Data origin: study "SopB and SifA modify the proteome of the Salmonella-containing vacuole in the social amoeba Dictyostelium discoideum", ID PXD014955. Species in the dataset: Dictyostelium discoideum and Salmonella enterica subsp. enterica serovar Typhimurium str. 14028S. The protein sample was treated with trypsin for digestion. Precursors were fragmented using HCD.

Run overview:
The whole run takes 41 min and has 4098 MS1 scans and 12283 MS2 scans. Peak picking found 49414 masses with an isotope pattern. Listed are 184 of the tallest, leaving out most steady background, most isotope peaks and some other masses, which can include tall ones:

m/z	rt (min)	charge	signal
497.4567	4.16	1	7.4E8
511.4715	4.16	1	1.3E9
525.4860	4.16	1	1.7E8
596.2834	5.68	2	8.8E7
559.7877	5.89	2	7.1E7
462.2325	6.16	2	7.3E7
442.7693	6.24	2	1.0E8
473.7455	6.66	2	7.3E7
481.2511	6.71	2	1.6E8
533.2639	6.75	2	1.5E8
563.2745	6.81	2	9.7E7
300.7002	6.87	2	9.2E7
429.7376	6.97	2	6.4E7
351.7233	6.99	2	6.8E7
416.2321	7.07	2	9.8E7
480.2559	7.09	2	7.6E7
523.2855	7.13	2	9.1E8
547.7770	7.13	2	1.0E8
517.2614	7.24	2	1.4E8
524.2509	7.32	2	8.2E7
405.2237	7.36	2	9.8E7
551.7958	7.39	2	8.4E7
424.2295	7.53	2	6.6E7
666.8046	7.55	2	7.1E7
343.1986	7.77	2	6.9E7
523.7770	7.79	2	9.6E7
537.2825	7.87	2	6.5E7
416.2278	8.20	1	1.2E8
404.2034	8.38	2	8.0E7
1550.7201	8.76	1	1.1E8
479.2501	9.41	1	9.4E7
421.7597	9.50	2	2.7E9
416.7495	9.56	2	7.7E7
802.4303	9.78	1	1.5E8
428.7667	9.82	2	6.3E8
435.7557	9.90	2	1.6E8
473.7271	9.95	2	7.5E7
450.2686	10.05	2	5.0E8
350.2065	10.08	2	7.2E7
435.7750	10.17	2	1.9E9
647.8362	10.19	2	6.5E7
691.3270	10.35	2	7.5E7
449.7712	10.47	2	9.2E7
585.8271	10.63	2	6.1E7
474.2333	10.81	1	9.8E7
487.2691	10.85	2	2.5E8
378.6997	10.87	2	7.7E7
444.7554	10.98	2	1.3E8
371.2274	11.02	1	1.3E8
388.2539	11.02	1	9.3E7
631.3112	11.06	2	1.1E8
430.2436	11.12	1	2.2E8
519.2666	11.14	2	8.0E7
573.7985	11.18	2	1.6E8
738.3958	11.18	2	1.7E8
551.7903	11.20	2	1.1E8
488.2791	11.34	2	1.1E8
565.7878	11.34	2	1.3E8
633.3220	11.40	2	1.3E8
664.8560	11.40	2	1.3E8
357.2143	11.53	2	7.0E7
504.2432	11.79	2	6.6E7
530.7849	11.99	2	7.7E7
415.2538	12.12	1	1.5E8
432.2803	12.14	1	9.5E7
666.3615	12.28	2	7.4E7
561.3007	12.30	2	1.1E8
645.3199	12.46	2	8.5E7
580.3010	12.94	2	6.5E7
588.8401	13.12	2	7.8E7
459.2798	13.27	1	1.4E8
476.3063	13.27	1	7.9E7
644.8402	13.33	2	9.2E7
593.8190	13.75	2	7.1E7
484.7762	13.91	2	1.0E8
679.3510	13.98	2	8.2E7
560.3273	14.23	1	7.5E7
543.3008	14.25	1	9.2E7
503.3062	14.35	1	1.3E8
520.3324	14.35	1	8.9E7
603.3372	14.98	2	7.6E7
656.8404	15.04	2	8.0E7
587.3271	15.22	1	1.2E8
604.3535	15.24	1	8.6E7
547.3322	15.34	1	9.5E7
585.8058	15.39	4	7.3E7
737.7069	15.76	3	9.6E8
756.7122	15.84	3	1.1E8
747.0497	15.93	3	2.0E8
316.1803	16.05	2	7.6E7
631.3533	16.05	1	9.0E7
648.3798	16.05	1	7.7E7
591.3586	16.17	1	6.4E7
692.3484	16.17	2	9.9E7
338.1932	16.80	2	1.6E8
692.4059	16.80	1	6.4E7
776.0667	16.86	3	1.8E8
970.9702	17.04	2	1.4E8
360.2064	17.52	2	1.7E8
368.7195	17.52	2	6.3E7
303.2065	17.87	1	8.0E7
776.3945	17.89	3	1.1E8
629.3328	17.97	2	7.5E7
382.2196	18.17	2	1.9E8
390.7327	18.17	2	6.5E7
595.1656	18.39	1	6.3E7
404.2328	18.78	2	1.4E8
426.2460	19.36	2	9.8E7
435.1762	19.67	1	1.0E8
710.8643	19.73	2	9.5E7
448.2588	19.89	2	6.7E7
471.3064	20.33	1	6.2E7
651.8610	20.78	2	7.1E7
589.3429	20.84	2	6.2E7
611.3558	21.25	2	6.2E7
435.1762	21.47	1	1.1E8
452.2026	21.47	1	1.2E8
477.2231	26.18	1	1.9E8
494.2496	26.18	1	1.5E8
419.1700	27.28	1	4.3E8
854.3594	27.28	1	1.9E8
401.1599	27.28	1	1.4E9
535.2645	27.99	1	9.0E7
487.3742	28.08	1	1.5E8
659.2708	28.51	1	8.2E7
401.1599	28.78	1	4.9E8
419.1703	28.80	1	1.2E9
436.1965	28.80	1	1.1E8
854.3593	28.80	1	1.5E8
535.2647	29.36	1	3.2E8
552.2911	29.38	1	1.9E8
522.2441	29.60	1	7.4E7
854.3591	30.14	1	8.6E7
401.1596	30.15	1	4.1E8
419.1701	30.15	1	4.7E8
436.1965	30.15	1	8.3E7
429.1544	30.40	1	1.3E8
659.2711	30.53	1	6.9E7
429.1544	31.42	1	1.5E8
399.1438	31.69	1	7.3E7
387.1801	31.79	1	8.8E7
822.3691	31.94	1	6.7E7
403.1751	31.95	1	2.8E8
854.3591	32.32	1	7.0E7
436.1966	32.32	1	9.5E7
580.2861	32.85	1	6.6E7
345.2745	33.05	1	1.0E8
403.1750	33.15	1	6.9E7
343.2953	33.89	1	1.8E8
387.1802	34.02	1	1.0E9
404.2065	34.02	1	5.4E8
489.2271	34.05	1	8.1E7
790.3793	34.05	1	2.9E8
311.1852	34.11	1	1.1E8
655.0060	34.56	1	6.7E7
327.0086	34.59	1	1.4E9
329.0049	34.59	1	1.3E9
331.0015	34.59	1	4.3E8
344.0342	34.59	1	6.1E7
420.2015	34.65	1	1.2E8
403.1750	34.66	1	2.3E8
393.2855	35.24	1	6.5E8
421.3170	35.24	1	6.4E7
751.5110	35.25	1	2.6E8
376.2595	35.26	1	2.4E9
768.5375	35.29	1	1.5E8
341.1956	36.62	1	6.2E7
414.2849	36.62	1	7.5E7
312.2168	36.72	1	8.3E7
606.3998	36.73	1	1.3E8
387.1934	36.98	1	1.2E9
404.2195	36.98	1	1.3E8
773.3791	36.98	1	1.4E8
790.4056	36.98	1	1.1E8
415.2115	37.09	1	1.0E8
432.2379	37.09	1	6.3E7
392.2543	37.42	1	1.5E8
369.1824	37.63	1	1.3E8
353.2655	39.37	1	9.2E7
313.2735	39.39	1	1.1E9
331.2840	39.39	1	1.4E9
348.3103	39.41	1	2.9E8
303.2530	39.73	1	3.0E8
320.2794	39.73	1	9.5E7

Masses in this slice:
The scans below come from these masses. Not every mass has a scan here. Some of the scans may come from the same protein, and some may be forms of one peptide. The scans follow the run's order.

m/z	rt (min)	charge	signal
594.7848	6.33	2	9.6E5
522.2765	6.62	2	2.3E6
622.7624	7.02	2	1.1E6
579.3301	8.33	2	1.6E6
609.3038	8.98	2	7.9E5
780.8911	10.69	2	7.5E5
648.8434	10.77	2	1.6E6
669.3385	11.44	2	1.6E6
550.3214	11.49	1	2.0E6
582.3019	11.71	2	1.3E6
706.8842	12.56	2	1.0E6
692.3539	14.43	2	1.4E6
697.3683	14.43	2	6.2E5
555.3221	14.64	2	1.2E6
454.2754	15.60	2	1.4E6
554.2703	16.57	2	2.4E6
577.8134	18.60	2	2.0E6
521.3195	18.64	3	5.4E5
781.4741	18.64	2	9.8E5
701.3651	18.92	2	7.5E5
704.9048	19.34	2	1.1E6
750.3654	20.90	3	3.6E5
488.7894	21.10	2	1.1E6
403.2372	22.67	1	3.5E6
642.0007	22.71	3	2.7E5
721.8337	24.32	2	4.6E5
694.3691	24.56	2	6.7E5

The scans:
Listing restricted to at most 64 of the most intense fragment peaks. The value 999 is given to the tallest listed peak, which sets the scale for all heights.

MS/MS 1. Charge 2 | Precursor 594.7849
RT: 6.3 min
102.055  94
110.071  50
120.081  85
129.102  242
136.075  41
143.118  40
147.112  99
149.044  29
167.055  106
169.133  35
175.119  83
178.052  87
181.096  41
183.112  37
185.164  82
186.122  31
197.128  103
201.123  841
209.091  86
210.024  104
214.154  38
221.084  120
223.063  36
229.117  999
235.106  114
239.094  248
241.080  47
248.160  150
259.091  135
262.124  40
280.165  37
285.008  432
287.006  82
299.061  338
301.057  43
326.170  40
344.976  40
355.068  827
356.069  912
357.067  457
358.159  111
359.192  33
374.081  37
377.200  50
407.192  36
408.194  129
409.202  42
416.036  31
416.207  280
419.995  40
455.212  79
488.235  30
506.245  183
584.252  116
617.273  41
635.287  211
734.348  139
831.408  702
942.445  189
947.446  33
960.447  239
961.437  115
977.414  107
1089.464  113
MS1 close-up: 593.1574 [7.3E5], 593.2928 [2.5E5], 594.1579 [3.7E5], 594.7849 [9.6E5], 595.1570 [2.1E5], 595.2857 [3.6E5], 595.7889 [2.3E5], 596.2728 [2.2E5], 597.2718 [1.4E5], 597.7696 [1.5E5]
Peak labels:
147.112 y1 +K
635.287 y5
734.348 y6 +V
831.408 y7 +P
416.207 y7^2+
960.447 y8 +E
229.117 b2 +VE
358.159 b3 +E
455.212 b4 +P
129.102 y1-18
617.273 y5-18
942.445 y8-18
201.123 a2
326.170 int. EPV
102.055 E immonium
Rank 1: VEEPVTEEEK
Certainty: fairly high, 85%
Alternatives: VEEPVETEEK (very low, 10%)
The order of two neighbouring residues is in doubt.

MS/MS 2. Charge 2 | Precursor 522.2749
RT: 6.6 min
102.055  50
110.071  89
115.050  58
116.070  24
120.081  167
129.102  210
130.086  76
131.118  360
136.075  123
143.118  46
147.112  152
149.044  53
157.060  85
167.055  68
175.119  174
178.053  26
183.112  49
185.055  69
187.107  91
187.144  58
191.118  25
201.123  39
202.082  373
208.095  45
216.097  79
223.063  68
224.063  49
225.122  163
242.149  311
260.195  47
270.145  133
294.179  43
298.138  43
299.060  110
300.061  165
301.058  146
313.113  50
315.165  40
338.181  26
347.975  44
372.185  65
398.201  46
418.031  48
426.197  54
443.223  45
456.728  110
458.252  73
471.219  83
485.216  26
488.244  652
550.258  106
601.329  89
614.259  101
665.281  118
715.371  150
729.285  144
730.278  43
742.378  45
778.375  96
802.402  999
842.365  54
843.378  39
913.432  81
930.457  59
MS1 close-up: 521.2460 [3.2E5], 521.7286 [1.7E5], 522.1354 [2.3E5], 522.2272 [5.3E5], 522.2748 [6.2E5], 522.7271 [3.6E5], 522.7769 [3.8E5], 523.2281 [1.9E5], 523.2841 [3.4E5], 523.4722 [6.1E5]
Peak labels:
175.119 y1 +R
488.244 y4 +PSE
601.329 y5 +I
715.371 y6 +N
802.402 y7 +S
930.457 y8 +Q
242.149 b2 +LQ
443.223 b4 +SN
471.219 y4-17
913.432 y8-17
456.728 y8-18^2+
225.122 b2-17
426.197 b4-17
202.082 int. SN
216.097 int. QS
315.165 int. SNI
102.055 E immonium
Rank 1: LQSNIPSER
Certainty: fairly high, 90%

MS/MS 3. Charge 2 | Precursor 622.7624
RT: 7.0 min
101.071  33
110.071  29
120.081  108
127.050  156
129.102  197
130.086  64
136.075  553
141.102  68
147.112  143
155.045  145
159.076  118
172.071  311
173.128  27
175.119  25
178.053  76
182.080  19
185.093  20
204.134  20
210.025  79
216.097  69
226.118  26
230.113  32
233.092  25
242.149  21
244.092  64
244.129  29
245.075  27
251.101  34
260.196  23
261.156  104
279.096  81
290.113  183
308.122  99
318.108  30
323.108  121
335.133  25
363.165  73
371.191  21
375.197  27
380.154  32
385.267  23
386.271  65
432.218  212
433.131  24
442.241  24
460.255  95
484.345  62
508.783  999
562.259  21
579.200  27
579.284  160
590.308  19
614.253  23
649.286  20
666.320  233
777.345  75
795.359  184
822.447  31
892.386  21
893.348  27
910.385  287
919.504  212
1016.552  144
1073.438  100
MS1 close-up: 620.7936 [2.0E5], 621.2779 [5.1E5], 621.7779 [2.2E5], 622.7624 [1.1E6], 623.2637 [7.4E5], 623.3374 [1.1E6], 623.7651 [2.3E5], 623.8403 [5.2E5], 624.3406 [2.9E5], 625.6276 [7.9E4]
Peak labels:
147.112 y1 +K
261.156 y2 +N
375.197 y3 +N
432.218 y4 +G
579.284 y5 +F
666.320 y6 +S
795.359 y7 +E
910.385 y8 +D
172.071 b2 +GN
335.133 b3 +Y
579.200 b5 +DE
129.102 y1-18
130.086 y1-17
244.129 y2-17
562.259 y5-17
649.286 y6-17
777.345 y7-18
155.045 b2-17
318.108 b3-17
433.131 b4-17
245.075 int. DE
251.101 int. YD-28
279.096 int. YD
120.081 F immonium
136.075 Y immonium
Rank 1: GNYDESFGNNK
Certainty: high, 99%

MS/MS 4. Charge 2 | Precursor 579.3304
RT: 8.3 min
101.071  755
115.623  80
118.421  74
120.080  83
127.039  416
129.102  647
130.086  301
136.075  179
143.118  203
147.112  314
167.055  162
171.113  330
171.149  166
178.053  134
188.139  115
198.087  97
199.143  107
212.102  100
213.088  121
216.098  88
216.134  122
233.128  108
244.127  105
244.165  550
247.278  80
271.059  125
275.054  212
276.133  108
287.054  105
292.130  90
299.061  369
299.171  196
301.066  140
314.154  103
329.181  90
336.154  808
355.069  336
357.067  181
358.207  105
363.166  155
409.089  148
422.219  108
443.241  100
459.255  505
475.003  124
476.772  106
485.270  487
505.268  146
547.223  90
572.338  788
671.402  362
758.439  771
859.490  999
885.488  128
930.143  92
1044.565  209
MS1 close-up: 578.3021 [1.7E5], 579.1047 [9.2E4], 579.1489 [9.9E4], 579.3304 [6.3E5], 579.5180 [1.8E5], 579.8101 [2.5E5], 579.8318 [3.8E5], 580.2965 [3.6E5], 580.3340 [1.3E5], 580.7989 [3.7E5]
Peak labels:
147.112 y1 +K
244.165 y2 +P
358.207 y3 +N
459.255 y4 +T
572.338 y5 +L
671.402 y6 +V
758.439 y7 +S
859.490 y8 +T
1044.565 y10 +GQ
171.113 b2 +LG
299.171 b3 +Q
129.102 y1-18
130.086 y1-17
485.270 y9-18^2+
143.118 a2
198.087 int. TN-18
212.102 int. NP
216.098 int. TN
329.181 int. LTN
101.071 Q immonium
Rank 1: LGQTSVLTNPK
Certainty: high, 99%

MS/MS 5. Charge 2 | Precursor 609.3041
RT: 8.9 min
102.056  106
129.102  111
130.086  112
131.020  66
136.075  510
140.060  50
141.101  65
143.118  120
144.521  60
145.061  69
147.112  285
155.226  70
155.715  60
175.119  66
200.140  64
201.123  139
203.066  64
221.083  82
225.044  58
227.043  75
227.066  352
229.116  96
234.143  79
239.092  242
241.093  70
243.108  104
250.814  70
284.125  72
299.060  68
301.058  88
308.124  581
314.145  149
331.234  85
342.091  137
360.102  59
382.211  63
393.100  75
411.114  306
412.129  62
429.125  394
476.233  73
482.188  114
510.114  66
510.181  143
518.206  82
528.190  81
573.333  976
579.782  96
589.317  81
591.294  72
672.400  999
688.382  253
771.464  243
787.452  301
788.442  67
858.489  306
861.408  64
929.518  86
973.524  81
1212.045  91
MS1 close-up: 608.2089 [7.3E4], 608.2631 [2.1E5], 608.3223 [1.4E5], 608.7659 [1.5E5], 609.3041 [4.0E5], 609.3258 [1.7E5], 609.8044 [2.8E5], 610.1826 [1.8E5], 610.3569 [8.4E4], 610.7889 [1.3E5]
Peak labels:
147.112 y1 +K
331.234 y3 +AL
573.333 y6 +GGQ
672.400 y7 +V
771.464 y8 +V
858.489 y9 +S
973.524 y10 +D
360.102 b3 +EDD
129.102 y1-18
130.086 y1-17
227.066 b2-18
342.091 b3-18
429.125 b4-18
528.190 b5-18
102.056 a1
203.066 int. DS
243.108 int. GGQ
314.145 int. GGQA
Rank 1: EDDSVVGGQALK
Certainty: high, 99%

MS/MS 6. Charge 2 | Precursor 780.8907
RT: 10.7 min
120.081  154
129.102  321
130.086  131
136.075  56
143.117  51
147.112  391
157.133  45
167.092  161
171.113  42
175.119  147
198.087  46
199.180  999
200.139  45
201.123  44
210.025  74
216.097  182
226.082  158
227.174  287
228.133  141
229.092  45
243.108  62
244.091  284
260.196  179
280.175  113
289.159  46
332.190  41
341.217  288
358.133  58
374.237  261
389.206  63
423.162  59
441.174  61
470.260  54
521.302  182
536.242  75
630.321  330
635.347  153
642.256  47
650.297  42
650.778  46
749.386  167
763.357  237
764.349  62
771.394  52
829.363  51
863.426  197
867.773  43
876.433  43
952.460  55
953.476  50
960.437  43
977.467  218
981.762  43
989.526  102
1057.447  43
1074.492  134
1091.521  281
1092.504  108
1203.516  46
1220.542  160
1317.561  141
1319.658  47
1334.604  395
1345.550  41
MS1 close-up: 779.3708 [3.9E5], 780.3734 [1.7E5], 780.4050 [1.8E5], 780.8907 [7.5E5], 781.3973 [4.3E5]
Peak labels:
147.112 y1 +K
260.196 y2 +L
374.237 y3 +N
521.302 y4 +F
635.347 y5 +N
749.386 y6 +N
863.426 y7 +N
977.467 y8 +N
1091.521 y9 +N
1220.542 y10 +E
1334.604 y11 +N
227.174 b2 +II
341.217 b3 +N
470.260 b4 +E
129.102 y1-18
130.086 y1-17
960.437 y8-17
1074.492 y9-17
1203.516 y10-17
1317.561 y11-17
199.180 a2
200.139 int. IN-28
216.097 int. NE-28
226.082 int. NE-18
228.133 int. IN
229.092 int. NN
244.091 int. NE
358.133 int. NEN
120.081 F immonium
Rank 1: IINENNNNNFNLK
Certainty: high, 99%

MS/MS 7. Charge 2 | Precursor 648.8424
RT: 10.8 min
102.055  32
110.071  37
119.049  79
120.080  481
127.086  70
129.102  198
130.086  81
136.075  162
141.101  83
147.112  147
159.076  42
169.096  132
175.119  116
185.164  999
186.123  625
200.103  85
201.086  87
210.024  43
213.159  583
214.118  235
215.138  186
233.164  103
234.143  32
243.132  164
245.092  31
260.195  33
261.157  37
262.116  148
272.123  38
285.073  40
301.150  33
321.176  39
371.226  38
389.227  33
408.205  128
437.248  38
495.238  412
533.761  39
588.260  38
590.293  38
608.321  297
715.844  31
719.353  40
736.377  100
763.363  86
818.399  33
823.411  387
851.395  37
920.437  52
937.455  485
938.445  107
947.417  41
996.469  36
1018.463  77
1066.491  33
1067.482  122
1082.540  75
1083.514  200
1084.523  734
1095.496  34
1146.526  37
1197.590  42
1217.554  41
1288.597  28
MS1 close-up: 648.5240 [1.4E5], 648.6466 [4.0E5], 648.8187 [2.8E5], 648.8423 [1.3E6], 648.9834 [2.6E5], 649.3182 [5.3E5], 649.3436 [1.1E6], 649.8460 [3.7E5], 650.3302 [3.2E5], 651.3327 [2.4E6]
Peak labels:
147.112 y1 +K
234.143 y2 +S
321.176 y3 +S
408.205 y4 +S
495.238 y5 +S
608.321 y6 +I
736.377 y7 +Q
823.411 y8 +S
937.455 y9 +N
1084.523 y10 +F
213.159 b2 +VL
129.102 y1-18
130.086 y1-17
719.353 y7-17
920.437 y9-17
1067.482 y10-17
533.761 y10-18^2+
590.293 y11-18^2+
185.164 a2
233.164 int. LF-28
261.157 int. LF
262.116 int. FN
120.080 F immonium
Rank 1: VLFNSQISSSSK
Certainty: high, 99%

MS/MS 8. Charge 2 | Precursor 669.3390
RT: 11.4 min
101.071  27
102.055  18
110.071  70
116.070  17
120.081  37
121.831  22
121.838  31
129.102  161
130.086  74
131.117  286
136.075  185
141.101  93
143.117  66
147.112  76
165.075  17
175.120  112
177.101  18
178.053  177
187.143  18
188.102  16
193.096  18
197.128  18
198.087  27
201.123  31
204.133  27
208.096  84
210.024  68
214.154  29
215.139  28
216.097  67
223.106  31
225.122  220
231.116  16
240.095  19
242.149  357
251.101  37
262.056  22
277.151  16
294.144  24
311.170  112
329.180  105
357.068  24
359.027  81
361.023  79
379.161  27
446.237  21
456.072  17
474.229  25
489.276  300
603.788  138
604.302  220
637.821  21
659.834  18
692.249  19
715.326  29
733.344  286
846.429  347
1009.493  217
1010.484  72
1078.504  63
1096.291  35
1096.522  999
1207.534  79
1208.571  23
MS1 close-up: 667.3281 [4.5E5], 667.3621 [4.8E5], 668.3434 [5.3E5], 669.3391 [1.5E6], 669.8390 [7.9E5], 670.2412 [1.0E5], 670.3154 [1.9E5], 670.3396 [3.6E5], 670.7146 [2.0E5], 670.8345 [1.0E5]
Peak labels:
175.120 y1 +R
489.276 y4 +SNI
604.302 y5 +D
733.344 y6 +E
846.429 y7 +L
1009.493 y8 +Y
1096.522 y9 +S
242.149 b2 +IQ
329.180 b3 +S
294.144 y5-17^2+
1078.504 y9-18
603.788 y10-18^2+
225.122 b2-17
311.170 b3-18
474.229 b4-18
214.154 a2
188.102 int. QS-28
198.087 int. QS-18
216.097 int. QS
223.106 int. SY-28
251.101 int. SY
277.151 int. YL
379.161 int. QSY
101.071 Q immonium
102.055 E immonium
136.075 Y immonium
Rank 1: IQSYLEDSNIR
Certainty: high, 99%

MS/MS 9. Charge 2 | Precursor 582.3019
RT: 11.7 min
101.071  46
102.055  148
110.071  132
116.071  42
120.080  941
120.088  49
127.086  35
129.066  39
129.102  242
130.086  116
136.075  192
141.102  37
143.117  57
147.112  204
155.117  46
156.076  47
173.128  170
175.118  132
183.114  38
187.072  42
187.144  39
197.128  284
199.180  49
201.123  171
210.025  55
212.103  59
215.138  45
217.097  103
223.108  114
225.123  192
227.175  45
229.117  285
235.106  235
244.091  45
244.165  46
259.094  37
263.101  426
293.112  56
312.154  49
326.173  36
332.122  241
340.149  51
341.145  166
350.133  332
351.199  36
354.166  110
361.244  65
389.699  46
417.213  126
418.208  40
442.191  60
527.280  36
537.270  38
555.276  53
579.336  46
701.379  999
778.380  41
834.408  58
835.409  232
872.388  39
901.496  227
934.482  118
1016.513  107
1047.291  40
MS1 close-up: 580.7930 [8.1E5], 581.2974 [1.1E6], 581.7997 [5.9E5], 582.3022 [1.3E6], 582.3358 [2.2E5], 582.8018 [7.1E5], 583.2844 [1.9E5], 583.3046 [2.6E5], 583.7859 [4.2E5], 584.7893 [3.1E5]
Peak labels:
147.112 y1 +K
361.244 y3 +TL
701.379 y6 +PNE
901.496 y8 +SL
1016.513 y9 +D
263.101 b2 +FD
350.133 b3 +S
129.102 y1-18
130.086 y1-17
332.122 b3-18
235.106 a2
173.128 int. SL-28
183.114 int. SL-18
187.144 int. TL-28
197.128 int. TL-18
201.123 int. SL
212.103 int. PN
215.138 int. TL
244.091 int. NE
341.145 int. PNE
442.191 int. PNET
555.276 int. PNETL
102.055 E immonium
120.080 F immonium
Rank 1: FDSLPNETLK
Certainty: high, 99%

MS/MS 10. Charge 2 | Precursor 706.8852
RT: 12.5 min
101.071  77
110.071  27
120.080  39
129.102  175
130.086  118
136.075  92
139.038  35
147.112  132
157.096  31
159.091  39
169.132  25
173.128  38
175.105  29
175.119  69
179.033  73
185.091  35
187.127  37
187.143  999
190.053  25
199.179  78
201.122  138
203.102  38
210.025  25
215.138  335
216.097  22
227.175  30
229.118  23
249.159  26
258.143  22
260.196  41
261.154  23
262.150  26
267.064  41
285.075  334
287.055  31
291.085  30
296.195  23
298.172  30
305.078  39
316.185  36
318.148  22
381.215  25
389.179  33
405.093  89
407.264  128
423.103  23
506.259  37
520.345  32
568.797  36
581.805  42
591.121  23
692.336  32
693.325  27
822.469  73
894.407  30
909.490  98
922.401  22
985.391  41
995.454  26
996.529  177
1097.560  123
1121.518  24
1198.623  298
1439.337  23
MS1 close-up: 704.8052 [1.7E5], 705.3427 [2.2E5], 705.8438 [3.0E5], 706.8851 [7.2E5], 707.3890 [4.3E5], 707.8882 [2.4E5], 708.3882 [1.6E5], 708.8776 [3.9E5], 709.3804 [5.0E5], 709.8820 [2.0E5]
Peak labels:
147.112 y1 +K
260.196 y2 +L
407.264 y3 +F
520.345 y4 +I
822.469 y7 +SNT
909.490 y8 +S
996.529 y9 +S
1198.623 y11 +TT
215.138 b2 +TI
316.185 b3 +T
129.102 y1-18
130.086 y1-17
298.172 b3-18
187.143 a2
175.105 int. TT-28
185.091 int. TT-18
203.102 int. TT
216.097 int. NT
120.080 F immonium
Rank 1: TITTSSSNTIFLK
Certainty: high, 99%

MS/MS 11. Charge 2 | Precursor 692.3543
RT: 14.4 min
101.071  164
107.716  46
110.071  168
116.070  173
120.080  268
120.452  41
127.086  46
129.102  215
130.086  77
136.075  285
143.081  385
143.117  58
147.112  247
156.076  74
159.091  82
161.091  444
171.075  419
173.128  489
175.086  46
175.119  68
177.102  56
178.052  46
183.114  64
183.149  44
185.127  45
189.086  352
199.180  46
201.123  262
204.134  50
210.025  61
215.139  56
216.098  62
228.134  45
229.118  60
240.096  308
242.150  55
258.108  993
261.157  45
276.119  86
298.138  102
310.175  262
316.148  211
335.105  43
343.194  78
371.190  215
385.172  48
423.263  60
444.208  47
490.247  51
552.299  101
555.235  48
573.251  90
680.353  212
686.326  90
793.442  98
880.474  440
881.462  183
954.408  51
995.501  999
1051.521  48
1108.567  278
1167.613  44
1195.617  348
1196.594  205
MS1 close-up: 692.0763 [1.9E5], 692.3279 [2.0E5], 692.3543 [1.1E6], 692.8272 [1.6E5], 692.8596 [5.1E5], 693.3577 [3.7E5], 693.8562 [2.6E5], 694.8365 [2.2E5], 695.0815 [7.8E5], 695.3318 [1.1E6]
Peak labels:
147.112 y1 +K
310.175 y2 +Y
423.263 y3 +I
552.299 y4 +E
680.353 y5 +Q
793.442 y6 +I
880.474 y7 +S
995.501 y8 +D
1195.617 y10 +SL
189.086 b2 +ST
276.119 b3 +S
129.102 y1-18
130.086 y1-17
171.075 b2-18
258.108 b3-18
371.190 b4-18
573.251 b6-18
686.326 b7-18
161.091 a2
173.128 int. SL-28
183.114 int. SL-18
201.123 int. SL
229.118 int. LD
242.150 int. IQ
298.138 int. SLD-18
316.148 int. SLD
444.208 int. DSIQ
101.071 Q immonium
136.075 Y immonium
Rank 1: STSLDSIQEIYK
Certainty: high, 99%

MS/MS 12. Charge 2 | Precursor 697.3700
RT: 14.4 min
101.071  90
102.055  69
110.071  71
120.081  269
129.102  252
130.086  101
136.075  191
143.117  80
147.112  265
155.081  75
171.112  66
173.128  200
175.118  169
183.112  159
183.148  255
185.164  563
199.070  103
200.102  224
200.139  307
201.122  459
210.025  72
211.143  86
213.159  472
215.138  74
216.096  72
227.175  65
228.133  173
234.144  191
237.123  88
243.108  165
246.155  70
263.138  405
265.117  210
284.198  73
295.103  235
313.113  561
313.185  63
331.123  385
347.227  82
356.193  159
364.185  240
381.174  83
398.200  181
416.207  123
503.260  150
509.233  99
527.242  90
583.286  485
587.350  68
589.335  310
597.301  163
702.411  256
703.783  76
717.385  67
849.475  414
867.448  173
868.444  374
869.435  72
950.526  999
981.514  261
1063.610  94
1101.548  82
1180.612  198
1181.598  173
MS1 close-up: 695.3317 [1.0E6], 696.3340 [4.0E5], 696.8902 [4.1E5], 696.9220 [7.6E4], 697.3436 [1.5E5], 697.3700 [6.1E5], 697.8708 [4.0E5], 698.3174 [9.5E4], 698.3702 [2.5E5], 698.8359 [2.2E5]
Peak labels:
147.112 y1 +K
234.144 y2 +S
347.227 y3 +I
702.411 y6 +INQ
849.475 y7 +F
950.526 y8 +T
1063.610 y9 +I
331.123 b3 +ESN
129.102 y1-18
130.086 y1-17
199.070 b2-18
313.113 b3-18
527.242 b5-18
102.055 a1
356.193 int. INQ
503.260 int. FINQ
101.071 Q immonium
120.081 F immonium
Rank 1: ESNITFINQISK
Certainty: high, 99%

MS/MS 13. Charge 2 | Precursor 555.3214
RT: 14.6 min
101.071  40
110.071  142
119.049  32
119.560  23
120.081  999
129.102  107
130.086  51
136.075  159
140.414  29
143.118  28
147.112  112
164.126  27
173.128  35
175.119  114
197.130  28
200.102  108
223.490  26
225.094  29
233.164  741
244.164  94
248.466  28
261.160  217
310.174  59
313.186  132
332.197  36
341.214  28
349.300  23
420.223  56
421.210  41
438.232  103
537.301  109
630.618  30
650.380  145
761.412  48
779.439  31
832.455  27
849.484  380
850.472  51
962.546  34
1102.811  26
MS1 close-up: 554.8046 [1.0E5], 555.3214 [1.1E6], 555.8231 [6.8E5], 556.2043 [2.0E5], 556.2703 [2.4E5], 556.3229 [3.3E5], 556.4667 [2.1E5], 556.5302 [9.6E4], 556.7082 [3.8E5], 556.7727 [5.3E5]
Peak labels:
147.112 y1 +K
310.174 y2 +Y
438.232 y3 +Q
537.301 y4 +V
650.380 y5 +L
849.484 y7 +AQ
261.160 b2 +FL
332.197 b3 +A
129.102 y1-18
130.086 y1-17
420.223 y3-18
421.210 y3-17
761.412 y6-17
832.455 y7-17
233.164 a2
200.102 int. AQ
313.186 int. LAQ
341.214 int. QLV
101.071 Q immonium
120.081 F immonium
136.075 Y immonium
Rank 1: FLAQLVQYK
Certainty: high, 99%

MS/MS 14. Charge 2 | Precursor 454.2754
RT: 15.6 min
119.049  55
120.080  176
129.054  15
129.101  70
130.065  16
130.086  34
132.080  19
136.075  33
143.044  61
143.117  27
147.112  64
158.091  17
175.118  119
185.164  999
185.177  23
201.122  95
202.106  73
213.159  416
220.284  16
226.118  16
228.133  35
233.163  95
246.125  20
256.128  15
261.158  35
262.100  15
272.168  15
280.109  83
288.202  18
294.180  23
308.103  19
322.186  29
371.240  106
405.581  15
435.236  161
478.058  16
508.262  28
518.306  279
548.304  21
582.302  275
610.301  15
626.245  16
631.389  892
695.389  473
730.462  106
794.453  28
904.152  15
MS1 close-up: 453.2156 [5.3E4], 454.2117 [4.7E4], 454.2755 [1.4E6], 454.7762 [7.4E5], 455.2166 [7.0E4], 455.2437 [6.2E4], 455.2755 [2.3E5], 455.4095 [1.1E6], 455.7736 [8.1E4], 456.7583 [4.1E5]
Peak labels:
175.118 y1 +R
435.236 y3 +LM(ox)
582.302 y4 +F
695.389 y5 +L
794.453 y6 +V
213.159 b2 +LV
158.091 y1-17
371.240 y3-64
518.306 y4-64
631.389 y5-64
730.462 y6-64
185.164 a2
233.163 int. LF-28
261.158 int. LF
120.080 F immonium
Rank 1: LVLFLM(ox)R
Certainty: high, 99%

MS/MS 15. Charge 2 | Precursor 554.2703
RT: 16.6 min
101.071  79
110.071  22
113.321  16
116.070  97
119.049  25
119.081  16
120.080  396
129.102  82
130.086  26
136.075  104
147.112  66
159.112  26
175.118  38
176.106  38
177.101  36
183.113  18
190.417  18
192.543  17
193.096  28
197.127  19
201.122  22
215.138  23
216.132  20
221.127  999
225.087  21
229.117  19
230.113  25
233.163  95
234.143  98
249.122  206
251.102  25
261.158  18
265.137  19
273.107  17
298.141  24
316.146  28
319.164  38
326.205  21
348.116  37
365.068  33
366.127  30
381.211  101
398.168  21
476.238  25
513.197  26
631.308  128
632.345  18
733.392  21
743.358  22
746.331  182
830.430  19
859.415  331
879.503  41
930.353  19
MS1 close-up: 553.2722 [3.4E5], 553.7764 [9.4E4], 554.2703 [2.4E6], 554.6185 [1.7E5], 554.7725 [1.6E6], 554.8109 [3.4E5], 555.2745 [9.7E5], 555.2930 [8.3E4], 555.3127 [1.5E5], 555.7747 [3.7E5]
Peak labels:
147.112 y1 +K
234.143 y2 +S
381.211 y3 +F
631.308 y5 +SY
746.331 y6 +D
859.415 y7 +L
249.122 b2 +TF
129.102 y1-18
130.086 y1-17
216.132 y2-18
221.127 a2
201.122 int. LD-28
229.117 int. LD
233.163 int. FL-28
251.102 int. SY
261.158 int. FL
316.146 int. LDS
348.116 int. DSY-18
366.127 int. DSY
398.168 int. SYF
513.197 int. DSYF
120.080 F immonium
136.075 Y immonium
Rank 1: TFLDSYFSK
Certainty: high, 99%

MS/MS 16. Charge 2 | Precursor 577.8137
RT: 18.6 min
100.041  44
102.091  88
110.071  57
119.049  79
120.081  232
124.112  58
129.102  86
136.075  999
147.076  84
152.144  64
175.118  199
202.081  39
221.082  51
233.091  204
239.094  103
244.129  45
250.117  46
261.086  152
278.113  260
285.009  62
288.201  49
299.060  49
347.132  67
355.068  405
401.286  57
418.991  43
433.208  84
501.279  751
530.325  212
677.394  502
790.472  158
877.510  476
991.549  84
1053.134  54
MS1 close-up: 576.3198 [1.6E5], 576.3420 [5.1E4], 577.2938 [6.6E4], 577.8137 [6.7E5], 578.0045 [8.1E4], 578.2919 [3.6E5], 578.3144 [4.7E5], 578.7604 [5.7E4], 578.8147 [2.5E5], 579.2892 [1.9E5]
Peak labels:
175.118 y1 +R
288.201 y2 +I
401.286 y3 +L
530.325 y4 +E
677.394 y5 +F
790.472 y6 +L
877.510 y7 +S
991.549 y8 +N
278.113 b2 +YN
261.086 b2-17
347.132 b3-18
250.117 a2
202.081 int. NS
120.081 F immonium
136.075 Y immonium
Rank 1: YNSLFELIR
Certainty: high, 99%

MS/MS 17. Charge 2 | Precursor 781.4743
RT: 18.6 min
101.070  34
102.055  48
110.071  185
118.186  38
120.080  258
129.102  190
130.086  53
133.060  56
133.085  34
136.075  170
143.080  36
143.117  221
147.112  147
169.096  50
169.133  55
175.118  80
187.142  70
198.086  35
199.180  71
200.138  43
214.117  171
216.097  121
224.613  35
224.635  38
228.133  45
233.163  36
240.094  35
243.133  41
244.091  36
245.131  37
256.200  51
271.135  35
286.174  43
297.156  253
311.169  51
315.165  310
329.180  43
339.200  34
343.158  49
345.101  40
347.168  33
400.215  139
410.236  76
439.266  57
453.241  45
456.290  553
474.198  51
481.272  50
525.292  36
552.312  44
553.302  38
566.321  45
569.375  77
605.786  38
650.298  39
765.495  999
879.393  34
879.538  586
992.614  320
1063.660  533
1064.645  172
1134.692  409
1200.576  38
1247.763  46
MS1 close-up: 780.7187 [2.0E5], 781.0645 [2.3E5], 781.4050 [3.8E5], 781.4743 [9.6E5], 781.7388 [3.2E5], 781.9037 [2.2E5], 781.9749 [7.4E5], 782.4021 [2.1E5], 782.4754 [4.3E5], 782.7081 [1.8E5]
Peak labels:
175.118 y1 +R
456.290 y4 +PAI
569.375 y5 +I
765.495 y7 +PV
879.538 y8 +N
992.614 y9 +L
1063.660 y10 +A
1134.692 y11 +A
1247.763 y12 +L
214.117 b2 +VN
315.165 b3 +T
439.266 y4-17
297.156 b3-18
410.236 b4-18
481.272 b5-18
552.312 b6-18
553.302 b6-17
143.080 int. AA
169.096 int. PA
198.086 int. NT-18
200.138 int. LN-28
216.097 int. NT
228.133 int. LN
286.174 int. TLA
311.169 int. NPV
329.180 int. NTL
400.215 int. NTLA
Rank 1: VNTLAALNPVIPAIR
Certainty: high, 99%

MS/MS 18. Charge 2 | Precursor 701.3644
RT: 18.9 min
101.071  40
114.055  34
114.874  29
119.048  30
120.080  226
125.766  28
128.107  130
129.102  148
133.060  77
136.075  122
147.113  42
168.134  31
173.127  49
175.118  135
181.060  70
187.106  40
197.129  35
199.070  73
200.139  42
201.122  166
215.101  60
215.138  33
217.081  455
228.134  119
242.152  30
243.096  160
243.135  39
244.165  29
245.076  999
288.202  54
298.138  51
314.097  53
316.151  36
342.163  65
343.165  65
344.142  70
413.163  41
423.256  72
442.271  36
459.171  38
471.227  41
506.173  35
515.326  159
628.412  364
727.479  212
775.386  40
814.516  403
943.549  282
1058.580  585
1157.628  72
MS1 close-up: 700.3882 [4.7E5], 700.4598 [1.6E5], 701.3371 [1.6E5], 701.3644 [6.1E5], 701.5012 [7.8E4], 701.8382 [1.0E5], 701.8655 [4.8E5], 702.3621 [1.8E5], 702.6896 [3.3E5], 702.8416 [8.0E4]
Peak labels:
175.118 y1 +R
288.202 y2 +L
515.326 y4 +NI
628.412 y5 +I
727.479 y6 +V
814.516 y7 +S
943.549 y8 +E
1058.580 y9 +D
245.076 b2 +DE
344.142 b3 +V
459.171 b4 +D
217.081 a2
316.151 a3
187.106 int. SV
200.139 int. IN-28
215.101 int. VD
228.134 int. IN
Rank 1: DEVDESVINILR
Certainty: high, 99%

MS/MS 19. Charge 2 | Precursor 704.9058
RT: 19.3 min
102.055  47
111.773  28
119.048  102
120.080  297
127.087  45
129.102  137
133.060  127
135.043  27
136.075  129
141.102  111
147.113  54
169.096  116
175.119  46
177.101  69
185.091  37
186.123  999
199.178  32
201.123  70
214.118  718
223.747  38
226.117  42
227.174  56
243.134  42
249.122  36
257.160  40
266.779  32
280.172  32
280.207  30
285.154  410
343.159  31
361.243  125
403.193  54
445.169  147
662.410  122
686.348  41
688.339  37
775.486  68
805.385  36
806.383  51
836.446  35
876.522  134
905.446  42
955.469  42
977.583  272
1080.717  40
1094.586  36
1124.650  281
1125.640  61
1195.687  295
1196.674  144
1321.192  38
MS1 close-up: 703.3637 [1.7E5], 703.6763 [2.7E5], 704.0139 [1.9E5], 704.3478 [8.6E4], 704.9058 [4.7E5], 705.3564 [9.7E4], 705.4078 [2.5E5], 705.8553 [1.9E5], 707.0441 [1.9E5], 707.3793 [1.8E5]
Peak labels:
147.113 y1 +K
361.243 y3 +LT
662.410 y6 +STI
775.486 y7 +L
977.583 y9 +TT
1124.650 y10 +F
1195.687 y11 +A
214.118 b2 +NV
285.154 b3 +A
129.102 y1-18
186.123 a2
257.160 a3
199.178 int. IL-28
201.123 int. LS
227.174 int. IL
249.122 int. FT
120.080 F immonium
Rank 1: NVAFTTLSTILTK
Certainty: high, 99%

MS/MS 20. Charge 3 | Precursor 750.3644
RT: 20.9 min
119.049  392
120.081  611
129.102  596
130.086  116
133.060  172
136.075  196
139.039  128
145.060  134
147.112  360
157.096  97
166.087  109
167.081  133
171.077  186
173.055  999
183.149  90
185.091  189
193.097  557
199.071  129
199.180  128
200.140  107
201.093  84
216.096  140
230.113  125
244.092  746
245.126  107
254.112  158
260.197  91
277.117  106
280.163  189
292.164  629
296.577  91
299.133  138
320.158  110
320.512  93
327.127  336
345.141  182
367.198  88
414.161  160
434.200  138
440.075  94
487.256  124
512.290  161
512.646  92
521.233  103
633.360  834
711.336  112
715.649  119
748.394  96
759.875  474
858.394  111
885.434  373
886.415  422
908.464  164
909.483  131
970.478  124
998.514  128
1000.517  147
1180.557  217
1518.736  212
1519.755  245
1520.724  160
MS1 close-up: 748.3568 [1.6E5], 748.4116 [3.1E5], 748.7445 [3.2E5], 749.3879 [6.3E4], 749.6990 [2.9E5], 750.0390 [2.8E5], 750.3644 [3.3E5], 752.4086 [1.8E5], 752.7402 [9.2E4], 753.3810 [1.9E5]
Peak labels:
147.112 y1 +K
260.197 y2 +I
633.360 y5 +PEF
748.394 y6 +D
885.434 y7 +H
998.514 y8 +I
1518.736 y12
759.875 y12^2+
908.464 y15^2+ +PSL
173.055 b2 +DG
244.092 b3 +A
345.141 b4 +T
129.102 y1-18
130.086 y1-17
327.127 b4-18
414.161 b5-18
711.336 b8-18
145.060 a2
216.096 a3
157.096 int. SP-28
167.081 int. SP-18
185.091 int. SP
230.113 int. GAT
245.126 int. PF
277.117 int. FE
487.256 int. PEFI
120.081 F immonium
Rank 1: DGATSPSLPFFEIHDPEFIK picked at isotope +2
Certainty: fairly high, 90%

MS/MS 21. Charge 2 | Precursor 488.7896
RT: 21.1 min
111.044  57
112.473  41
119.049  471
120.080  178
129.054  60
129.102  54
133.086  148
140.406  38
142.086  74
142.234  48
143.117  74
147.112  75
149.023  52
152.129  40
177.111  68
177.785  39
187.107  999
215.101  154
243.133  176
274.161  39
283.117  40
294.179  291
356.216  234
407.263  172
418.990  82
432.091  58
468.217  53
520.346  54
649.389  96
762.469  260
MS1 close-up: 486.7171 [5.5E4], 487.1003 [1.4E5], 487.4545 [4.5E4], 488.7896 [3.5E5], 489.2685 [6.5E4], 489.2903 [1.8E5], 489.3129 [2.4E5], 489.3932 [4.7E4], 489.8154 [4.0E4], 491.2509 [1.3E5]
Peak labels:
147.112 y1 +K
294.179 y2 +F
407.263 y3 +L
520.346 y4 +L
649.389 y5 +E
762.469 y6 +I
215.101 b2 +DV
129.102 y1-18
187.107 a2
243.133 int. IE
356.216 int. IEL
120.080 F immonium
Rank 1: DVIELLFK
Certainty: high, 99%

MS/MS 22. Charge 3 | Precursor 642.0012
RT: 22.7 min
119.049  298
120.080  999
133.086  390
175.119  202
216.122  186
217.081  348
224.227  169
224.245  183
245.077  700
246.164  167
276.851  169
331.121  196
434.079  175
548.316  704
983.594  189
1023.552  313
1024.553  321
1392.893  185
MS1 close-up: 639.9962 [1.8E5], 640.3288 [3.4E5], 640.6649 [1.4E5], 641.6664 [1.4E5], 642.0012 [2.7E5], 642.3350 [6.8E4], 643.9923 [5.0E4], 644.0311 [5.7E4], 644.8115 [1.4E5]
Peak labels:
175.119 y1 +R
548.316 y4 +PLY
1023.552 y9
245.077 b2 +DE
217.081 a2
120.080 F immonium
1024.553 y9 13C
Rank 1: DEVSENIIGFSALPLYR picked at isotope +1
Certainty: fairly high, 90%

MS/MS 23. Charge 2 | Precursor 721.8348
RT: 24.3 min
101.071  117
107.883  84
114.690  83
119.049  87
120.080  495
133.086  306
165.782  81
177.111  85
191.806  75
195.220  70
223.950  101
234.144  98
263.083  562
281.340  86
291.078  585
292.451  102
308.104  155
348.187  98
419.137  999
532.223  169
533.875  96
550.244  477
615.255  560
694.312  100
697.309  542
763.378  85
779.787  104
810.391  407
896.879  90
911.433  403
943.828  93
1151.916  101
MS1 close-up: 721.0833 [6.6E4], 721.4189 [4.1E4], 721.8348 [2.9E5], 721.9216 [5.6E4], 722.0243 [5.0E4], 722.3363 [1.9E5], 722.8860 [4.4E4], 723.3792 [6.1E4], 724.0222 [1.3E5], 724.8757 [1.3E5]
Peak labels:
234.144 y2 +SK
348.187 y3 +N
550.244 y5 +SD
697.309 y6 +F
810.391 y7 +L
911.433 y8 +T
291.078 b2 +C(pyrocam)F
419.137 b3 +Q
532.223 b4 +L
615.255 b5-18
263.083 a2
101.071 Q immonium
120.080 F immonium
Rank 1: C(pyrocam)FQLTLFSDNSK
Certainty: medium, 75%

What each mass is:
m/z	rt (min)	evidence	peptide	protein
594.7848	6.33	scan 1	VEEPVTEEEK	LIM-type zinc finger-containing protein (Q54FV6)
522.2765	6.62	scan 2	LQSNIPSER	heatr1
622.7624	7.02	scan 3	GNYDESFGNNK	LIM-type zinc finger-containing protein (Q54FV6)
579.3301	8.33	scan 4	LGQTSVLTNPK	heatr1
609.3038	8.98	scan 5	EDDSVVGGQALK	zizC
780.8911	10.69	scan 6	IINENNNNNFNLK	heatr1
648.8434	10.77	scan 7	VLFNSQISSSSK	heatr1
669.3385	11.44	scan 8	IQSYLEDSNIR	zizC
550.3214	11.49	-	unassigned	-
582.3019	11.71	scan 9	FDSLPNETLK	heatr1
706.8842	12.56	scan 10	TITTSSSNTIFLK	heatr1
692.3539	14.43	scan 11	STSLDSIQEIYK	heatr1
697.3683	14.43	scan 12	ESNITFINQISK	heatr1
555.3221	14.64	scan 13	FLAQLVQYK	heatr1
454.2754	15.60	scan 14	LVLFLM(ox)R	zizC
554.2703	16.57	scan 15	TFLDSYFSK	heatr1
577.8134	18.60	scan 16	YNSLFELIR	heatr1
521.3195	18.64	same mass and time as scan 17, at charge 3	VNTLAALNPVIPAIR	zizC
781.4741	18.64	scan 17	VNTLAALNPVIPAIR	zizC
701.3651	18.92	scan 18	DEVDESVINILR	heatr1
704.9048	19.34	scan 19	NVAFTTLSTILTK	zizC
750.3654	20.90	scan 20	DGATSPSLPFFEIHDPEFIK picked at isotope +2	zizC
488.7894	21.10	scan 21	DVIELLFK	heatr1
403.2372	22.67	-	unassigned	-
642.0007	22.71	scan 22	DEVSENIIGFSALPLYR picked at isotope +1	zizC
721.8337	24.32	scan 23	C(pyrocam)FQLTLFSDNSK (uncertain)	heatr1, if the peptide is right
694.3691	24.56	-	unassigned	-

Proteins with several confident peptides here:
- Scans 1 and 3: 2 peptides of LIM-type zinc finger-containing protein (DDB_G0290575, Q54FV6). These scans cover residues 195-205 and 441-450 of its 472 residues.
- Scans 2, 4, 6, 7, 9, 10, 11, 12, 13, 15, 16, 18 and 21: 13 peptides of HEAT repeat-containing protein 1 homolog (heatr1, Q54ML4). These scans cover residues 265-272, 298-307, 390-401, 447-468, 637-648, 719-731, 880-891, 928-936, 944-964, 1062-1072 and 1190-1198 of its 2237 residues. Scan 23 may belong here too.
- Scans 5, 8, 14, 17, 19, 20 and 22: 7 peptides of DOCK family protein (zizC, Q554I8). These scans cover residues 935-949, 995-1006, 1067-1083, 1207-1217, 1247-1253, 1295-1314 and 1455-1467 of its 2621 residues.